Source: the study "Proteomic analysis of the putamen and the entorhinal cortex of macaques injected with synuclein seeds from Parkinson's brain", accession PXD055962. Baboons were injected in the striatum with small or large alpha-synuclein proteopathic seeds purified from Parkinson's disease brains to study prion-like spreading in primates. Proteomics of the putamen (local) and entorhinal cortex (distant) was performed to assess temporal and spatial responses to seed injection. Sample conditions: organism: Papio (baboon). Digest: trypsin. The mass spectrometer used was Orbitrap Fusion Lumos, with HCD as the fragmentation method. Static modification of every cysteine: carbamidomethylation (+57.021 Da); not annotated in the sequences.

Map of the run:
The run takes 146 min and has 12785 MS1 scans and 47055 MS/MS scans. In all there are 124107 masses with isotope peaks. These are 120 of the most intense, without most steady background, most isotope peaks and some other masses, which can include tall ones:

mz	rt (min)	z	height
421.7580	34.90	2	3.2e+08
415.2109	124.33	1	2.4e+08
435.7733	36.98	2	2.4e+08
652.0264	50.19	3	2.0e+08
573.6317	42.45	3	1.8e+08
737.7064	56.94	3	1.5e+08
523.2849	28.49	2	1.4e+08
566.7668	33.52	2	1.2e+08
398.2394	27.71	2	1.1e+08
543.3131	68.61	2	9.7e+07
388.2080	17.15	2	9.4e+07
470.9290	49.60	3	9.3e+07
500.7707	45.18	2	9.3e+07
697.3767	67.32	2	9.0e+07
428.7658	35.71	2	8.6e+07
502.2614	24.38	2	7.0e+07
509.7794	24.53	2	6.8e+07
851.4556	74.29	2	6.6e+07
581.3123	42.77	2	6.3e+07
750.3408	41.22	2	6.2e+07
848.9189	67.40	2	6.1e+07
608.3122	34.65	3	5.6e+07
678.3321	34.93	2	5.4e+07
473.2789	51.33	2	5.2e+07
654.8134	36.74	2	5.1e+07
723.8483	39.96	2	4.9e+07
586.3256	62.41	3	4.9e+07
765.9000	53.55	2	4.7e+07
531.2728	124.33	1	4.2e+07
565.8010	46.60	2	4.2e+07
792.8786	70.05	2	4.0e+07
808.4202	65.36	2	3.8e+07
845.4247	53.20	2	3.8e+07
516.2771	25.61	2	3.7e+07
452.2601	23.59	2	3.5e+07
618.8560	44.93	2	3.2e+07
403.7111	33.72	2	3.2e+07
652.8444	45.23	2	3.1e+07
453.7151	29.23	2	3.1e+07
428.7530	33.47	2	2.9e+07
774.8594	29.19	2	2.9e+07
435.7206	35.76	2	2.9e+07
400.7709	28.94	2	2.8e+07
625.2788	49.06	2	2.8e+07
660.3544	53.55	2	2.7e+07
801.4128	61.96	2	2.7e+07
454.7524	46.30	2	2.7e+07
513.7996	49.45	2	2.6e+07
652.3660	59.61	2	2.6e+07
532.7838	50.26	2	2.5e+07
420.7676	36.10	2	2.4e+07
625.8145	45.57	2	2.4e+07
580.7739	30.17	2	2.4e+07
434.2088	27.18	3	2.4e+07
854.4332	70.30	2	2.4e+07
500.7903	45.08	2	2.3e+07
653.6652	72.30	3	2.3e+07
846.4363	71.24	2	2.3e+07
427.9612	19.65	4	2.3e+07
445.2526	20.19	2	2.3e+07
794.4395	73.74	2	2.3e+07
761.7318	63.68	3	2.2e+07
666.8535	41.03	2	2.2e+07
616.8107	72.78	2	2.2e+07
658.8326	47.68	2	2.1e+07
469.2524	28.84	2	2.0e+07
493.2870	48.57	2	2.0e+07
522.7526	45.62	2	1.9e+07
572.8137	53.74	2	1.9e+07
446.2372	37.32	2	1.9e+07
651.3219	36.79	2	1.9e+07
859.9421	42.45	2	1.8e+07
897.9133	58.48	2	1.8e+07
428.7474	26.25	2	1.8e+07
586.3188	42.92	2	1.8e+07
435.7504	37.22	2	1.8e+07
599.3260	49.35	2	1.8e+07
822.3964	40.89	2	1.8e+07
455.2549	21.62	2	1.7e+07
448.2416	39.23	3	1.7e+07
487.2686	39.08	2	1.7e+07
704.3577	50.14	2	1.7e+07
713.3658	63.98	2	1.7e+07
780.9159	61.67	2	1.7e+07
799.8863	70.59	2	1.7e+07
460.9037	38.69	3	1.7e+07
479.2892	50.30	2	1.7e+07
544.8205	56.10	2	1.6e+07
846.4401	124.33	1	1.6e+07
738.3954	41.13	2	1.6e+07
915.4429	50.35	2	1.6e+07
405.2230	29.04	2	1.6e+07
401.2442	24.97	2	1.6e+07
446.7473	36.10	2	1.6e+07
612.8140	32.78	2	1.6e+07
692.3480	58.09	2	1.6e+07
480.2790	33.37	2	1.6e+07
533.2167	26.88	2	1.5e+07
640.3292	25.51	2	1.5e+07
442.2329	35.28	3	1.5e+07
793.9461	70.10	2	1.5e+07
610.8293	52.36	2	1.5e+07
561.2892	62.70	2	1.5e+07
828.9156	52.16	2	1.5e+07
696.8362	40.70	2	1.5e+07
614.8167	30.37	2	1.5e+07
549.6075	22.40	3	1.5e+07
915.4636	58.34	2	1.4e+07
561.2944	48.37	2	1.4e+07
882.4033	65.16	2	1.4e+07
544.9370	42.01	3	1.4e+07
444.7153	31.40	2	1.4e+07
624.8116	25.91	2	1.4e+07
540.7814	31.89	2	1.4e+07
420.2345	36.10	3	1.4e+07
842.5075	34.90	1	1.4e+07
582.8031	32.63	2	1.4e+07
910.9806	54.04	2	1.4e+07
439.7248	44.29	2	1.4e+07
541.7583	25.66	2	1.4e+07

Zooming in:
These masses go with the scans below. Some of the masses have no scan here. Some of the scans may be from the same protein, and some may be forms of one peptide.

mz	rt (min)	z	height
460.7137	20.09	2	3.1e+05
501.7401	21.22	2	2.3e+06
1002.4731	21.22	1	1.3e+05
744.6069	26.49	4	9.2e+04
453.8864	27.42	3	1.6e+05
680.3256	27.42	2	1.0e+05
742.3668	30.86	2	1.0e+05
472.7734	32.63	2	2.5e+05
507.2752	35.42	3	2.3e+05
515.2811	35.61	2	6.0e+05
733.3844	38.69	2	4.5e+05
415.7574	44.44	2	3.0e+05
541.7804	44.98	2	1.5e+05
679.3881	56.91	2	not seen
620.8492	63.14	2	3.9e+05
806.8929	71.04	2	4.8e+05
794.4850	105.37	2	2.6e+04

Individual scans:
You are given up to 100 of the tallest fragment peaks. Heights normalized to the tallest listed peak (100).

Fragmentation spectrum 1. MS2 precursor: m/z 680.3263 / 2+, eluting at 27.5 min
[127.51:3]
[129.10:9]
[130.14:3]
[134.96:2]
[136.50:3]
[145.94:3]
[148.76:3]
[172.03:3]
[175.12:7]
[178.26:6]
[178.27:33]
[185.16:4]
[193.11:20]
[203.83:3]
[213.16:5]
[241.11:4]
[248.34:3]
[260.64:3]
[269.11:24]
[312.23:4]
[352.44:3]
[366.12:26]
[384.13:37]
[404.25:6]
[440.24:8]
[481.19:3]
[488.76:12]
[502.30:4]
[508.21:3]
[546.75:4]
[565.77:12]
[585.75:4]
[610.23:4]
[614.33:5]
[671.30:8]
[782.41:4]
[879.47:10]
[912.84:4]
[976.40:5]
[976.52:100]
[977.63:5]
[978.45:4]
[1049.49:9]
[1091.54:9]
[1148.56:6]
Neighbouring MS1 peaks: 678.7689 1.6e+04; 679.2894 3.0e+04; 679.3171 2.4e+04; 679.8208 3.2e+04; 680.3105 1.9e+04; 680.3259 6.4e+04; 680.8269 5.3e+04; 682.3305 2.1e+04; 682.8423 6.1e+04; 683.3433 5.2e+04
Annotated peaks: 175.12 [y1]; 241.11 [a2]; 269.11 [b2]; 366.12 [b3-H2O]; 384.13 [b3]; 440.24 [y8++]; 481.19 [b4]; 488.76 [y9++]; 614.33 [y5]; 782.41 [y7]; 879.47 [y8]; 976.52 [y9]; 1091.54 [y10]
Likeliest peptide: HMDPPPAPVQDR
Certainty: near certain, 99%
Competing matches: nothing close
Source protein: Microtubule associated protein 1B (MAP1B, A0A096NBM8, Papio anubis)

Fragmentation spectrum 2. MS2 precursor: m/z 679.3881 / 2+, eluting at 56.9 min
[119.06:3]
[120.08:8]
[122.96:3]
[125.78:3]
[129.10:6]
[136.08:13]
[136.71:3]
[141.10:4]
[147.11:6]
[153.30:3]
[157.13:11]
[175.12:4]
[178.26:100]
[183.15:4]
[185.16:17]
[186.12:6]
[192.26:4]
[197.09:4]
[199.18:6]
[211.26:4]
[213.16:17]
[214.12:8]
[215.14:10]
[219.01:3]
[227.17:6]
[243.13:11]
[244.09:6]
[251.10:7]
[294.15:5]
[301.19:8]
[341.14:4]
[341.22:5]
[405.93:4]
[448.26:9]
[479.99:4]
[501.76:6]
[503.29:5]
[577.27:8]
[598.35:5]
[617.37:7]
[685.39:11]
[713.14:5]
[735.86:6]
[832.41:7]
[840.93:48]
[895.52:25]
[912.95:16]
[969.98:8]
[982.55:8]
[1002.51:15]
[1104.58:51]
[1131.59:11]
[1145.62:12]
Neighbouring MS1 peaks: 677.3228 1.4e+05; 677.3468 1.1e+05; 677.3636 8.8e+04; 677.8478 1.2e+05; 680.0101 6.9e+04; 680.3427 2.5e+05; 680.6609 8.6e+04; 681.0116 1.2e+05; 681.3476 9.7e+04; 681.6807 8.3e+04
Annotated peaks: 129.10 [y1-H2O]; 136.08 [imm Y]; 147.11 [y1]; 185.16 [a2]; 186.12 [y2-H2O]; 213.16 [b2]; 301.19 [y3]; 448.26 [y9++]; 598.35 [y6]; 685.39 [y7]; 895.52 [y9]; 982.55 [y10]; 1145.62 [y11]
Likeliest peptide: VLYSPISPLSPGK
Certainty: near certain, 99%
Competing matches: nothing close
Source protein: Protein piccolo (PCLO, A0A8I5NH78, Papio anubis)

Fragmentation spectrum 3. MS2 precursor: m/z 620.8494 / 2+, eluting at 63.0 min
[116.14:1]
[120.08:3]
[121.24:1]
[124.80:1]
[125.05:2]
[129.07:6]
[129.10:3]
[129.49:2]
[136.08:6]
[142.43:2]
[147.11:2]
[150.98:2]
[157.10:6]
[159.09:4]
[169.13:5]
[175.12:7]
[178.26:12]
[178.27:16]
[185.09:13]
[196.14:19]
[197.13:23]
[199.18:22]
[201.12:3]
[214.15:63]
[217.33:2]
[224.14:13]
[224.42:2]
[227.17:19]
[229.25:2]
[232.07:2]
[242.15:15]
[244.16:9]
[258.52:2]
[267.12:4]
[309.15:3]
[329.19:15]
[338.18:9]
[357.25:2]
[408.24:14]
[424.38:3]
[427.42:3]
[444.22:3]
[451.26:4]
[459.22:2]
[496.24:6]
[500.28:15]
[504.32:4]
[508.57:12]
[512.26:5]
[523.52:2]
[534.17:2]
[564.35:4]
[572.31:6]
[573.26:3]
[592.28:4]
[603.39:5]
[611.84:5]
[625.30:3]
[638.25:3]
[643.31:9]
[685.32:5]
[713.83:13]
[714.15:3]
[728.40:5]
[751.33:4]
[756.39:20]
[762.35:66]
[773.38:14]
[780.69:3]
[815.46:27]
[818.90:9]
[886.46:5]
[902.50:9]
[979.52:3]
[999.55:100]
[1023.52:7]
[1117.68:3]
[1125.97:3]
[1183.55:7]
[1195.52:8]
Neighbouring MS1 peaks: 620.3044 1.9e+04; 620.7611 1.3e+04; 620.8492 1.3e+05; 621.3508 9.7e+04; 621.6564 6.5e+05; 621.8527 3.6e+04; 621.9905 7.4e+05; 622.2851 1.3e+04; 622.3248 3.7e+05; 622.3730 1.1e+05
Annotated peaks: 120.08 [imm F]; 129.10 [y1-H2O]; 147.11 [y1]; 214.15 [a2]; 224.14 [b2-H2O]; 242.15 [b2]; 244.16 [y2]; 357.25 [y3]; 408.24 [y7++]; 459.22 [internal PDVF]; 496.24 [internal PSPDV]; 500.28 [y9++]; 504.32 [y4]; 572.31 [internal PDVFL]; 603.39 [y5]; 611.84 [prec-H2O++]; 643.31 [internal PSPDVF]; 815.46 [y7]; 902.50 [y8]; 979.52 [b9-H2O]; 999.55 [y9]
Likeliest peptide: QIPSPDVFLPK
Certainty: near certain, 99%
Competing matches: nothing close
Source protein: Calcium-transporting ATPase (ATP2B4, A0A096MSR2, Papio anubis)
Likely co-fragmented peptide: LLLPGWCHLTVEDGPR [z=3] - 175.12 [y1]; 227.17 [b2]; 329.19 [y3]; 444.22 [y4]; 573.26 [y5]; 773.38 [y7]; 886.46 [y8]; 1023.52 [y9]; 1183.55 [y10]

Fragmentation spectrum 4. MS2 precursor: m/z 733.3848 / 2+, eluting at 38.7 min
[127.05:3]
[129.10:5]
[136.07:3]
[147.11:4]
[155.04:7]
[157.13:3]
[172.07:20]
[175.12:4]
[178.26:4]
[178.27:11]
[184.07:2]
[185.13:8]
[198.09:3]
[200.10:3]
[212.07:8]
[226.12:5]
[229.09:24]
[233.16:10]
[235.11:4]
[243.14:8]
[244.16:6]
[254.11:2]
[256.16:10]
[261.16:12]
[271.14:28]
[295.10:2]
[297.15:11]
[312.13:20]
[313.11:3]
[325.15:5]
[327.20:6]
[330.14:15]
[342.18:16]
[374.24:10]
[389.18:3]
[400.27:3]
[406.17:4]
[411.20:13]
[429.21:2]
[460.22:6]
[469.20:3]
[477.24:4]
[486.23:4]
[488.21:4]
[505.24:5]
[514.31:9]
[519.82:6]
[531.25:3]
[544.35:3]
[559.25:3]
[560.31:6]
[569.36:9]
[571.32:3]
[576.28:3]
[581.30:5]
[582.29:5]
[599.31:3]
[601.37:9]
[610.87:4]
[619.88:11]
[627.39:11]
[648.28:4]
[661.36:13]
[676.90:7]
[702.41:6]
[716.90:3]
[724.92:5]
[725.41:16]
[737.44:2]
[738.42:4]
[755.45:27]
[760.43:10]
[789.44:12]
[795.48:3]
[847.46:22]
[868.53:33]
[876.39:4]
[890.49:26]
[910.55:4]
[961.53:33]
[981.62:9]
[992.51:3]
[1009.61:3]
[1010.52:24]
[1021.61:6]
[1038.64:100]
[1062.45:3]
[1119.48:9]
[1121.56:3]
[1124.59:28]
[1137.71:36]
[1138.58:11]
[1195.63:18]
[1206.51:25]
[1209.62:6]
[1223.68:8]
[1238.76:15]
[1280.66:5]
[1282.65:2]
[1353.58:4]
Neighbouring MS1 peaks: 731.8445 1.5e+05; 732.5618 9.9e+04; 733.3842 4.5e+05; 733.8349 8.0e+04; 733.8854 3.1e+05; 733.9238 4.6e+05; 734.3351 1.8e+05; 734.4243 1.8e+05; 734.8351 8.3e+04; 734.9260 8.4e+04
Annotated peaks: 129.10 [y1-H2O]; 136.07 [imm Y]; 147.11 [y1]; 155.04 [b2-NH3]; 172.07 [b2]; 243.14 [a3]; 254.11 [b3-NH3]; 261.16 [y2]; 271.14 [b3]; 325.15 [b4-NH3]; 342.18 [b4]; 374.24 [y3]; 477.24 [a5]; 488.21 [b5-NH3]; 505.24 [b5]; 544.35 [y5]; 559.25 [b6-NH3]; 576.28 [b6]; 601.37 [y6]; 702.41 [y7]; 789.44 [y8]; 890.49 [y9]; 961.53 [y10]; 1124.59 [y11]; 1195.63 [y12]
Likeliest peptide: GNVAYATSTGGIINK
Certainty: near certain, 99%
Competing matches: nothing close
Source protein: Isoaspartyl peptidase/L-asparaginase (ASRGL1, A0A096NDC5, Papio anubis)
Likely co-fragmented peptide: NNTVGLIQLNRPK [z=2] - 229.09 [b2]; 244.16 [y2]; 330.14 [b3]; 400.27 [y3]; 429.21 [b4]; 486.23 [b5]; 514.31 [y4]; 599.31 [b6]; 627.39 [y5]; 755.45 [y6]; 868.53 [y7]; 981.62 [y8]; 1038.64 [y9]; 1137.71 [y10]; 1223.68 [b11]; 1238.76 [y11]

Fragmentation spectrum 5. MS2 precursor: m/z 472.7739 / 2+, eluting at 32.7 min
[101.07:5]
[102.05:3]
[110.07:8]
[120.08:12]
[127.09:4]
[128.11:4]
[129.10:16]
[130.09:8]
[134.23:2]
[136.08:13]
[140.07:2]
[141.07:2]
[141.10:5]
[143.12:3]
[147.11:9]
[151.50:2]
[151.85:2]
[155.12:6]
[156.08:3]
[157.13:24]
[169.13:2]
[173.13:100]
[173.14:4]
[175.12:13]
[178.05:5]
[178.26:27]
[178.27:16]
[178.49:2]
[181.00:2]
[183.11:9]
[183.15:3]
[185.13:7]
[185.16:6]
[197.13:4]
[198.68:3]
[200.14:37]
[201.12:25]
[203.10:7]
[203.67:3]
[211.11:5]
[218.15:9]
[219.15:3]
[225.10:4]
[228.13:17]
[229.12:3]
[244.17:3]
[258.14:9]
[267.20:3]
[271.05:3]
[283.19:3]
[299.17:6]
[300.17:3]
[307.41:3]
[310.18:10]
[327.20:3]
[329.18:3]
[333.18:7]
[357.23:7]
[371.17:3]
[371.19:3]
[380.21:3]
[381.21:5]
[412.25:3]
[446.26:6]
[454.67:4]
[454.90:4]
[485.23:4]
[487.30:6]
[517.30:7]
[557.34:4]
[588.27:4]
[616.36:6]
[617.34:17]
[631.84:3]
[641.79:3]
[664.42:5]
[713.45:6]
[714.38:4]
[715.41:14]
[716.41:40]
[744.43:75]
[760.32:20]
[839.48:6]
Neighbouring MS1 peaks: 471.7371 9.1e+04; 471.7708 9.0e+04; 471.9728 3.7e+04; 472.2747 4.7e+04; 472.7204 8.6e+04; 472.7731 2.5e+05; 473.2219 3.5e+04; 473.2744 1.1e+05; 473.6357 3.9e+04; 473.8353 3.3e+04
Annotated peaks: 129.10 [y1-H2O]; 130.09 [y1-NH3]; 147.11 [y1]; 173.13 [a2]; 183.11 [b2-H2O]; 200.14 [y2-H2O]; 201.12 [b2]; 218.15 [y2]; 228.13 [internal VGA]; 258.14 [b3]; 299.17 [internal GAVA]; 327.20 [internal VGAV]; 329.18 [b4]; 333.18 [y3]; 371.19 [internal ALDA]; 446.26 [y4]; 517.30 [y5]; 744.43 [y8]
Likeliest peptide: TVGAVALDAK
Certainty: near certain, 99%
Competing matches: nothing close
Source protein: Isoaspartyl peptidase/L-asparaginase (ASRGL1, A0A096NDC5, Papio anubis)

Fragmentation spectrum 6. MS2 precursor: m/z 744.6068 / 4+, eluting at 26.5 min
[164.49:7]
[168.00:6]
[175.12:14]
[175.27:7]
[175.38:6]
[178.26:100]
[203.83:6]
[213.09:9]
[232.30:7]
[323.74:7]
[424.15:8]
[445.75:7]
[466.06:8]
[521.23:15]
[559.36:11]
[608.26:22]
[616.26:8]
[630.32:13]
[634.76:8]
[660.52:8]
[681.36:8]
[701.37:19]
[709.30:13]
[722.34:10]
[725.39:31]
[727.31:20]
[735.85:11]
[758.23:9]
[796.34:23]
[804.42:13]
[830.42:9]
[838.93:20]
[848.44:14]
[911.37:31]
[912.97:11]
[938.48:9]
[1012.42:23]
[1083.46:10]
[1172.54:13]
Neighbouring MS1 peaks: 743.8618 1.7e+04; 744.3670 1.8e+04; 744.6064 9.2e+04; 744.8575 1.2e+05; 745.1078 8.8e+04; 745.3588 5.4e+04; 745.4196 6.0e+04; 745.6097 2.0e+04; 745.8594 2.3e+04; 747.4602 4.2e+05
Annotated peaks: 175.12 [y1]; 521.23 [y5]; 608.26 [y6]; 796.34 [y8]; 804.42 [b15++]; 838.93 [b16-H2O++]; 911.37 [y9]; 1012.42 [y10]; 1083.46 [y11]
Likeliest peptide: QEKPTEKPAETPVATSPTATDSTSGDSSR
Certainty: very likely, 90%
Competing matches: nothing close
Source protein: UV excision repair protein RAD23 (RAD23B, A0A2I3LY76, Papio anubis)

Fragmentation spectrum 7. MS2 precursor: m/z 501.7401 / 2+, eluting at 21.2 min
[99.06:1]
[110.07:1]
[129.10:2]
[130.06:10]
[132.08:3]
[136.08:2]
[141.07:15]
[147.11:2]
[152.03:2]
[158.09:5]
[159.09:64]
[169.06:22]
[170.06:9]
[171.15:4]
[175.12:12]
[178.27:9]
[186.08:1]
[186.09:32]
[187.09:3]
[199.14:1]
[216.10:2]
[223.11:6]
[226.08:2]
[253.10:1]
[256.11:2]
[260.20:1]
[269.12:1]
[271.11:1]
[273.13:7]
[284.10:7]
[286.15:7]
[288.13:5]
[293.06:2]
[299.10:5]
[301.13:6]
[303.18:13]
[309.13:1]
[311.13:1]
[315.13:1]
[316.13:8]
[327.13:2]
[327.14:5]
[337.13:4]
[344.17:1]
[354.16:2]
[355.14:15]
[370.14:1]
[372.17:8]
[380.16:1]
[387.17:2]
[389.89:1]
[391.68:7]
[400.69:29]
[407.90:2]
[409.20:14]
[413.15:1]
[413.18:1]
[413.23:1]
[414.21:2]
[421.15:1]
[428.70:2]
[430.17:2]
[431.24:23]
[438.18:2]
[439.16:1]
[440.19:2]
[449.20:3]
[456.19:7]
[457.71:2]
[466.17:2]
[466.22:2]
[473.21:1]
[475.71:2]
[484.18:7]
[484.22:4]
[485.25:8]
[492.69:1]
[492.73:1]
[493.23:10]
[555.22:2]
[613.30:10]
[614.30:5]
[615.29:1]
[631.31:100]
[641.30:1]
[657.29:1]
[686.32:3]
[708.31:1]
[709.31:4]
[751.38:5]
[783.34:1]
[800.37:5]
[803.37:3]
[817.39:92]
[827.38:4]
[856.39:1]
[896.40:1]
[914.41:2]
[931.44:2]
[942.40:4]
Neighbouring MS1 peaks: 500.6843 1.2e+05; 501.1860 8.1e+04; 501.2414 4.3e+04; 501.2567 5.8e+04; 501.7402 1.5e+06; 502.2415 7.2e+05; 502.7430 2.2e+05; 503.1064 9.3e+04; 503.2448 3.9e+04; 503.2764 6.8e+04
Annotated peaks: 158.09 [a2]; 159.09 [imm W]; 169.06 [b2-NH3]; 175.12 [y1]; 186.09 [b2]; 273.13 [internal NW-CO]; 286.15 [y2-NH3]; 288.13 [internal WE-CO]; 301.13 [internal NW]; 303.18 [y2]; 316.13 [internal WE]; 344.17 [a3]; 354.16 [b3-H2O]; 355.14 [b3-NH3]; 372.17 [b3]; 387.17 [internal WEA]; 400.69 [y6-NH3++]; 409.20 [y6++]; 413.23 [y3-H2O]; 414.21 [y3-NH3]; 430.17 [internal NWE]; 431.24 [y3]; 457.71 [y7-NH3++]; 466.22 [y7++]; 484.18 [b4-NH3]; 485.25 [y4-NH3]; 492.73 [prec-H2O++]; 493.23 [prec-NH3++]; 555.22 [b5-NH3]; 613.30 [y5-H2O]; 631.31 [y5]; 800.37 [y6-NH3]; 817.39 [y6]; 914.41 [y7-NH3]; 931.44 [y7]
Likeliest peptide: ANWEAQQR
Certainty: near certain, 99%
Competing matches: nothing close
Source protein: Septin (SEPTIN7, A0A2I3LIJ2, Papio anubis)

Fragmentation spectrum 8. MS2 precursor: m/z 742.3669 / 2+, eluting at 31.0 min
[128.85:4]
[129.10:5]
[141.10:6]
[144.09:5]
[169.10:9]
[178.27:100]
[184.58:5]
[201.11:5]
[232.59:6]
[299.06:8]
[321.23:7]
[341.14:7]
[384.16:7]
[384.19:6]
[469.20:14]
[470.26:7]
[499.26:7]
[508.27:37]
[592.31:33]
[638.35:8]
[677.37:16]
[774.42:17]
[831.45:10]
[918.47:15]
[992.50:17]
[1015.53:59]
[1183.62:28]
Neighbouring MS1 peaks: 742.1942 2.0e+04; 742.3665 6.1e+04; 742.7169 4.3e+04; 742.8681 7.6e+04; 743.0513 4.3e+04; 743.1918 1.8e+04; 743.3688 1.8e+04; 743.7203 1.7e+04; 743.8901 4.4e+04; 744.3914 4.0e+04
Annotated peaks: 141.10 [internal AP-CO]; 169.10 [internal AP]; 341.14 [internal DGAP]; 469.20 [b6]; 499.26 [y11-H2O++]; 508.27 [y11++]; 592.31 [y13++]; 677.37 [y7]; 774.42 [y8]; 831.45 [y9]; 918.47 [y10]; 1015.53 [y11]; 1183.62 [y13]
Likeliest peptide: GDGAPAPSGPPPPGPGR
Certainty: very likely, 90%
Competing matches: nothing close
Source protein: Receptor expression-enhancing protein (REEP1, A0A2I3M7Z2, Papio anubis)

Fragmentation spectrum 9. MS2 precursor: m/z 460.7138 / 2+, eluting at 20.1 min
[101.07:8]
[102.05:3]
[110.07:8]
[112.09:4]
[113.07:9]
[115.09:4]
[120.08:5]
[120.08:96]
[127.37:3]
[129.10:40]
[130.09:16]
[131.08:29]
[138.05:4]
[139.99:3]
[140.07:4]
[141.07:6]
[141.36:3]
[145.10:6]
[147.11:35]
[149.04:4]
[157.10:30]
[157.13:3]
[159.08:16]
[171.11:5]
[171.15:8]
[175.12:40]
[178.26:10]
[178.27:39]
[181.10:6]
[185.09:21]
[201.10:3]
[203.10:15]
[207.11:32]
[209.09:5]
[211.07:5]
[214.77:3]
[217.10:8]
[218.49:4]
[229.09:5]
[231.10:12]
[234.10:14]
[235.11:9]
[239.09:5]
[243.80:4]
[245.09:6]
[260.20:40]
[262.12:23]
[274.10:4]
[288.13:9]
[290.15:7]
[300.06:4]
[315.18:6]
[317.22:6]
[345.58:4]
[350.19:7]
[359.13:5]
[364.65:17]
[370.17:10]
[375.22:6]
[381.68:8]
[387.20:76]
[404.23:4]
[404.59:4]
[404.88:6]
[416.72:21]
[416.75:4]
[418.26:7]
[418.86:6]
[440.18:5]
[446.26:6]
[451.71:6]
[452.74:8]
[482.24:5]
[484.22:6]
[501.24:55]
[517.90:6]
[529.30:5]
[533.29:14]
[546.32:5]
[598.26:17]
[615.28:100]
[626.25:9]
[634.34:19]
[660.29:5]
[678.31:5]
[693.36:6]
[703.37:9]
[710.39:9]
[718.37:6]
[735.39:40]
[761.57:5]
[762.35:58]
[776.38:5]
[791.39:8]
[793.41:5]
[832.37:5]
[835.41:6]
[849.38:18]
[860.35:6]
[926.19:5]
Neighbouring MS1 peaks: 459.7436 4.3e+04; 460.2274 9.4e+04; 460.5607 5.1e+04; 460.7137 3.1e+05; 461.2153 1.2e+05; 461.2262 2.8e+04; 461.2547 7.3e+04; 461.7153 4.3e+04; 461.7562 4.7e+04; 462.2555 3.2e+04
Annotated peaks: 112.09 [imm R-NH3]; 120.08 [imm F]; 131.08 [a2]; 141.07 [b2-H2O]; 159.08 [b2]; 175.12 [y1]; 201.10 [internal NN-CO]; 207.11 [internal SF-CO]; 217.10 [internal SF-H2O]; 229.09 [internal NN]; 235.11 [internal SF]; 262.12 [internal FN]; 288.13 [b3-H2O]; 290.15 [y2]; 370.17 [y3-NH3]; 381.68 [y6++]; 387.20 [y3]; 451.71 [prec-H2O++]; 484.22 [y4-NH3]; 501.24 [y4]; 598.26 [y5-NH3]; 615.28 [y5]; 762.35 [y6]; 849.38 [y7]
Likeliest peptide: ASFNNPDR
Certainty: near certain, 99%
Competing matches: nothing close
Source protein: UV excision repair protein RAD23 (RAD23B, A0A2I3LY76, Papio anubis)

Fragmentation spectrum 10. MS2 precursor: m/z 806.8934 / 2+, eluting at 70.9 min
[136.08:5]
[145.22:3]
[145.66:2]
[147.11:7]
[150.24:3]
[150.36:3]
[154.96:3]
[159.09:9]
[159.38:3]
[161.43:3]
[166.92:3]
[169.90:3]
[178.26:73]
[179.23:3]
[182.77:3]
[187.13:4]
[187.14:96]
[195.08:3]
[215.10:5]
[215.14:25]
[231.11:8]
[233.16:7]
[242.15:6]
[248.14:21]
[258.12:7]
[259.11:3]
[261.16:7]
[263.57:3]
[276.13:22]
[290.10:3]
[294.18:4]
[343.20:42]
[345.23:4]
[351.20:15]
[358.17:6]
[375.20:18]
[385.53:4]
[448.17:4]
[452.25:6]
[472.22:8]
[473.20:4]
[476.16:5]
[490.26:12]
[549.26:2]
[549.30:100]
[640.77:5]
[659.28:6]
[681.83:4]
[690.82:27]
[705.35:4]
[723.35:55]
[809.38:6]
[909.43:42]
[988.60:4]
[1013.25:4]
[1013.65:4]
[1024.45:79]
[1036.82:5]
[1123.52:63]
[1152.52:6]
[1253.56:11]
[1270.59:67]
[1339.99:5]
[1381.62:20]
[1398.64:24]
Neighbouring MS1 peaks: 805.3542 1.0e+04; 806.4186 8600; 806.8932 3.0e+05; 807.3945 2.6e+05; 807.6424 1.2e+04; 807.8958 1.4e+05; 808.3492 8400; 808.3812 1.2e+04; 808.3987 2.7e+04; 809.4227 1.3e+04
Annotated peaks: no ion series assigned
Likeliest peptide: unassigned

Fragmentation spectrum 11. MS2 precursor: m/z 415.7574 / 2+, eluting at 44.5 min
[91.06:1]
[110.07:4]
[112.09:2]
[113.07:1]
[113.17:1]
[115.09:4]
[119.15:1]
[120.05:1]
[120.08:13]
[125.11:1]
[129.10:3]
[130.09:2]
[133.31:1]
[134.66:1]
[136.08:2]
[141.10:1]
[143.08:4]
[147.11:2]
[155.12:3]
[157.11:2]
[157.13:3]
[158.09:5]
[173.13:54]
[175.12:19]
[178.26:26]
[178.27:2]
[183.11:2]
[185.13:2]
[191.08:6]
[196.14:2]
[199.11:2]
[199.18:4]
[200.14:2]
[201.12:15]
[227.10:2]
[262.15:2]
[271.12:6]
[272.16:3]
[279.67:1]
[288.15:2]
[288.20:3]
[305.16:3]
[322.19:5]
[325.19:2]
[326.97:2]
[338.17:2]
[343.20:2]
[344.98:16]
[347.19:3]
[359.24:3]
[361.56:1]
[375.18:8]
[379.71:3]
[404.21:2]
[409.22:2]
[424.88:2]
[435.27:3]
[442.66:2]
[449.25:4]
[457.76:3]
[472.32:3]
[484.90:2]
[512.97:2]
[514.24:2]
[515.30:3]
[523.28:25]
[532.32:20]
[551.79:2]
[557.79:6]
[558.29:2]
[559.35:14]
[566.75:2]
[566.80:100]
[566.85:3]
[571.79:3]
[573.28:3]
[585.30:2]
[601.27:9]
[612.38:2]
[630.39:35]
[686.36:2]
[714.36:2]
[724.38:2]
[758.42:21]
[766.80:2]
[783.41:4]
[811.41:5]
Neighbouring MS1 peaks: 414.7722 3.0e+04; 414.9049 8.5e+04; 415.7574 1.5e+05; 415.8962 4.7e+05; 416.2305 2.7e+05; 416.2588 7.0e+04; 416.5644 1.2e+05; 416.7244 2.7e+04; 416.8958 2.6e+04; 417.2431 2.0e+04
Annotated peaks: 112.09 [imm R-NH3]; 157.11 [y1-H2O]; 158.09 [y1-NH3]; 173.13 [a2]; 175.12 [y1]; 183.11 [b2-H2O]; 201.12 [b2]; 272.16 [b3]; 288.20 [y2]; 343.20 [internal ASLA]; 359.24 [y3]; 472.32 [y4]; 559.35 [y5]; 612.38 [y6-H2O]; 630.39 [y6]
Likeliest peptide: SLASLALR
Certainty: near certain, 99%
Competing matches: nothing close
Source protein: Acyl-coenzyme A thioesterase MBLAC2 (MBLAC2, A0A096N277, Papio anubis)
Likely co-fragmented peptide: LSMRPEPLFR [z=3] - 322.19 [y2]; 435.27 [y3]; 532.32 [y4]; 714.36 [b6]; 758.42 [y6]; 811.41 [b7]

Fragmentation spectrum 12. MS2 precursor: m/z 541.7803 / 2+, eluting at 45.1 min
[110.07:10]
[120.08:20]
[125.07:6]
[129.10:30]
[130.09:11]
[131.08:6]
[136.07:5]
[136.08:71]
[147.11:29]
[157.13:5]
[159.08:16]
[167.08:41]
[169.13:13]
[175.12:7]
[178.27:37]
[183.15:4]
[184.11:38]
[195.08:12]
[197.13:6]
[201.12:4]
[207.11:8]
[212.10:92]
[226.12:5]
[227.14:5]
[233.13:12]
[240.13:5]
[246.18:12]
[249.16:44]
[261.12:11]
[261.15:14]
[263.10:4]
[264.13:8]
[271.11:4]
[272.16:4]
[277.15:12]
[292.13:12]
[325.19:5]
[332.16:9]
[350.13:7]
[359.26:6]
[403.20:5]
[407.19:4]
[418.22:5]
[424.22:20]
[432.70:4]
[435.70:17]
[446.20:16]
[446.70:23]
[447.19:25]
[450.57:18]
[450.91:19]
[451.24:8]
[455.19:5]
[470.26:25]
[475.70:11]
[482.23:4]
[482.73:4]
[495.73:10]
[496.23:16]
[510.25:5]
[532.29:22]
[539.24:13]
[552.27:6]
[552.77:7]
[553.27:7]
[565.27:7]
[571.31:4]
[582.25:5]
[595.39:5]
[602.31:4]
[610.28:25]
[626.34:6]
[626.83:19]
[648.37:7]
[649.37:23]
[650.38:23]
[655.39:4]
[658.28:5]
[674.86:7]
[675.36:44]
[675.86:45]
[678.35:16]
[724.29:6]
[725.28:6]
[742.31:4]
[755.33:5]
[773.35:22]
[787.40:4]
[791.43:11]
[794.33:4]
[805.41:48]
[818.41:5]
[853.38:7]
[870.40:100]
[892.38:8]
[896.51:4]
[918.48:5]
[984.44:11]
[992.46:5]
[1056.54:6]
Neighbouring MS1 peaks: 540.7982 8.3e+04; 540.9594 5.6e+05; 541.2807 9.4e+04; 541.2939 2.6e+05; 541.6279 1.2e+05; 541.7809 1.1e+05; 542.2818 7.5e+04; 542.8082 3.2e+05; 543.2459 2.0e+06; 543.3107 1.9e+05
Annotated peaks: 129.10 [y1-H2O]; 130.09 [y1-NH3]; 136.08 [imm Y]; 147.11 [y1]; 201.12 [y2-NH3]; 264.13 [a3]; 292.13 [b3]; 565.27 [y5]; 678.35 [y6]; 791.43 [y7]
Likeliest peptide: GAYLLMESAK
Certainty: likely, 75%
Competing matches: YLSFTPPEK isolated at M+1, long shot, 10%; something else, long shot, 15%
The evidence is split between these peptides.
Source protein: Monoglyceride lipase (MGLL, A0A2I3MCI5, Papio anubis), if the peptide is right

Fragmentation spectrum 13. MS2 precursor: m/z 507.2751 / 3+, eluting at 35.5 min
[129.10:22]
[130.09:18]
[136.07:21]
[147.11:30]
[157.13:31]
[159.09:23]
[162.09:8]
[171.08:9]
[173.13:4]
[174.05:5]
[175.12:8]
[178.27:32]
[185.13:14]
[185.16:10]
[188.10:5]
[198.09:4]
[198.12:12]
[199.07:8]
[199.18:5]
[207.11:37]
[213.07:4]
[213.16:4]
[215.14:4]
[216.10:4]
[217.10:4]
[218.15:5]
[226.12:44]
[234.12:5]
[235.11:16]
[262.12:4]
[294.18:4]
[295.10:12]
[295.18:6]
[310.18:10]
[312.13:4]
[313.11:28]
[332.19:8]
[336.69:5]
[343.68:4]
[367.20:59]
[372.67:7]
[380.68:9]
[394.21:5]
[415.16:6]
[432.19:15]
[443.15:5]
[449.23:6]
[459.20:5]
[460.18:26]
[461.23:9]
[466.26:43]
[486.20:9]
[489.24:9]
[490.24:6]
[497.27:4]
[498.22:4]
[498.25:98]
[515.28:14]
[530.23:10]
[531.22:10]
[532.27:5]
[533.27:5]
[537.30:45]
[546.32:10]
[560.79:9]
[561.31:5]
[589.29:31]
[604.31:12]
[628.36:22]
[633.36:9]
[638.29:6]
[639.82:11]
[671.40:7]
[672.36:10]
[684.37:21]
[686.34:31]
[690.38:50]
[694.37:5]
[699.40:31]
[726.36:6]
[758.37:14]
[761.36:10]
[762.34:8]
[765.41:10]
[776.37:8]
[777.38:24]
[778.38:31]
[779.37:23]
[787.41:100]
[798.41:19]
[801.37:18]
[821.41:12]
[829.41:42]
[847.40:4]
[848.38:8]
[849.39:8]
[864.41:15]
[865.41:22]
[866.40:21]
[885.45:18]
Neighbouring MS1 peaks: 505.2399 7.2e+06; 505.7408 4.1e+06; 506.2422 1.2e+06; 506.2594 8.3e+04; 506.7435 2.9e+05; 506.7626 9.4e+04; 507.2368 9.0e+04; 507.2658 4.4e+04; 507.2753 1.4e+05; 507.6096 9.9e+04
Annotated peaks: 129.10 [y1-H2O]; 130.09 [y1-NH3]; 147.11 [y1]; 198.12 [b2-H2O]; 218.15 [y2]; 336.69 [y8-H2O++]; 497.27 [b5-H2O]; 498.25 [b5-NH3]; 515.28 [b5]; 546.32 [y6]; 628.36 [b6]; 633.36 [y7]; 671.40 [a7]; 672.36 [y8-H2O]; 690.38 [y8]; 699.40 [b7]; 821.41 [y9]
Likeliest peptide: KSEIGIAMGSGTAVAK
Certainty: near certain, 99%
Competing matches: nothing close
Source protein: Calcium-transporting ATPase (ATP2A2, A0A2I3LTI8, Papio anubis)

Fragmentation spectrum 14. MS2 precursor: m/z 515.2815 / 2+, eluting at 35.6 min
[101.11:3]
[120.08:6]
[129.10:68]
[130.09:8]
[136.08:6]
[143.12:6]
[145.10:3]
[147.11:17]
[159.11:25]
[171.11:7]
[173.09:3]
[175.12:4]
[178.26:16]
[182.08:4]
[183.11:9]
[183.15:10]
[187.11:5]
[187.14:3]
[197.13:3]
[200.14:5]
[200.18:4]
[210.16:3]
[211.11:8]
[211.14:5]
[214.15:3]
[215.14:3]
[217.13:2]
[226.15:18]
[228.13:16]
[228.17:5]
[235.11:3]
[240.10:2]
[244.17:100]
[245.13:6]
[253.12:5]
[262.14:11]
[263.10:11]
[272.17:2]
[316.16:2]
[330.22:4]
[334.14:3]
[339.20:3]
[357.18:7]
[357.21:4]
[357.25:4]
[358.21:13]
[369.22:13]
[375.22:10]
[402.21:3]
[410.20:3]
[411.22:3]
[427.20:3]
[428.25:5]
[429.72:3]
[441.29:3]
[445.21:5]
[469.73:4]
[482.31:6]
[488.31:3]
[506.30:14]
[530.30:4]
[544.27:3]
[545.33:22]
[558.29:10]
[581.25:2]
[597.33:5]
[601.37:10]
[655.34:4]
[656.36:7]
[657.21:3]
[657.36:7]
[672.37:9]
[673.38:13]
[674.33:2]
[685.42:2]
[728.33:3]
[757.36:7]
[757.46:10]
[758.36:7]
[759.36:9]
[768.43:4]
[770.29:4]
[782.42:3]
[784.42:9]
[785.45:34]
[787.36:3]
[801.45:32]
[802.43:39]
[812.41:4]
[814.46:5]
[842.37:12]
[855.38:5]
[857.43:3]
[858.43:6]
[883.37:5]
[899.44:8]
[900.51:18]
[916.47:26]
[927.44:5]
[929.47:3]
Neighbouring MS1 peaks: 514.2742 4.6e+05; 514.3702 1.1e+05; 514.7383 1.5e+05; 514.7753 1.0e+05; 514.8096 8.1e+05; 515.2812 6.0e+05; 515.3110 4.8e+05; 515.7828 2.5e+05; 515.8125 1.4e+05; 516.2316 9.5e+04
Annotated peaks: 101.11 [imm K]; 129.10 [y1-H2O]; 130.09 [y1-NH3]; 147.11 [y1]; 200.14 [a2]; 211.11 [b2-NH3]; 228.13 [b2]; 262.14 [y2]; 357.18 [b3]; 357.21 [y3-H2O]; 375.22 [y3]; 488.31 [y4]; 545.33 [y5]; 655.34 [b6]; 656.36 [y6-NH3]; 673.38 [y6]; 768.43 [b7]; 784.42 [y7-H2O]; 802.43 [y7]; 899.44 [y8-NH3]; 916.47 [y8]
Likeliest peptide: LNEQGLLDK
Certainty: near certain, 99%
Competing matches: nothing close
Source protein: a variant or close relative of Glutamate receptor (GRIA2, A0A2I3LN27, Papio anubis)
Likely co-fragmented peptide: KVEAPFIPK [z=2] - 228.17 [b2]; 244.17 [y2]; 357.25 [y3]; 428.25 [b4]; 601.37 [y5]; 672.37 [b6]; 785.45 [b7]; 801.45 [y7]; 900.51 [y8]

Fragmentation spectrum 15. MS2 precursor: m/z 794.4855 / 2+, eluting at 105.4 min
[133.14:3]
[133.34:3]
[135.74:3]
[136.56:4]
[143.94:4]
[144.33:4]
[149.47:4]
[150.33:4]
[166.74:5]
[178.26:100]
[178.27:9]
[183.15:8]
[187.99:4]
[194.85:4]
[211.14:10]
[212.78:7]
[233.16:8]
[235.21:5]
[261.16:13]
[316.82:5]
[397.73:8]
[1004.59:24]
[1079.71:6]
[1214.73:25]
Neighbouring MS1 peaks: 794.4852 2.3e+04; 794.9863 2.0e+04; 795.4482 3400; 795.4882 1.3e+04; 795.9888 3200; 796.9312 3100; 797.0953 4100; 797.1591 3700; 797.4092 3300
Annotated peaks: 233.16 [a2]; 261.16 [b2]; 397.73 [y6++]; 1004.59 [y8]; 1214.73 [y10]
Likeliest peptide: LFLPLPLPLFVYR
Certainty: very likely, 90%
Competing matches: nothing close
Source protein: NADH dehydrogenase [ubiquinone] 1 alpha subcomplex subunit 9, mitochondrial (NDUFA9, A0A096MT44, Papio anubis)

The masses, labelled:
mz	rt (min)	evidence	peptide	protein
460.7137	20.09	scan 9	ASFNNPDR	RAD23B
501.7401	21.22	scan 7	ANWEAQQR	SEPTIN7
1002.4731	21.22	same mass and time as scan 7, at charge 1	ANWEAQQR	SEPTIN7
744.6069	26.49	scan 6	QEKPTEKPAETPVATSPTATDSTSGDSSR	RAD23B
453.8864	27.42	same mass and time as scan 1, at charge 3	HMDPPPAPVQDR	MAP1B
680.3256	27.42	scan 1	HMDPPPAPVQDR	MAP1B
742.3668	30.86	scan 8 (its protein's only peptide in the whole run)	GDGAPAPSGPPPPGPGR	REEP1 (rests on one peptide)
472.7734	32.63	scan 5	TVGAVALDAK	ASRGL1
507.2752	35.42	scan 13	KSEIGIAMGSGTAVAK	ATP2A2
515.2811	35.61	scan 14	LNEQGLLDK	a variant or close relative of GRIA2
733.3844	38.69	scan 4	GNVAYATSTGGIINK	ASRGL1
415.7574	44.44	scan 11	SLASLALR	MBLAC2
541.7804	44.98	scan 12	GAYLLMESAK (uncertain)	MGLL, if the peptide is right
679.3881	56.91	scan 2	VLYSPISPLSPGK	PCLO
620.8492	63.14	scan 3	QIPSPDVFLPK	ATP2B4
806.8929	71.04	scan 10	unknown	-
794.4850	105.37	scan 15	LFLPLPLPLFVYR	NDUFA9

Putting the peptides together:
- Scans 4 and 5: 2 peptides of Isoaspartyl peptidase/L-asparaginase (ASRGL1, A0A096NDC5, Papio anubis). These scans cover residues 168-192 of its 308 residues.
- Scans 6 and 9: 2 peptides of UV excision repair protein RAD23 (RAD23B, A0A2I3LY76, Papio anubis). These scans cover residues 145-173 and 213-220 of its 409 residues.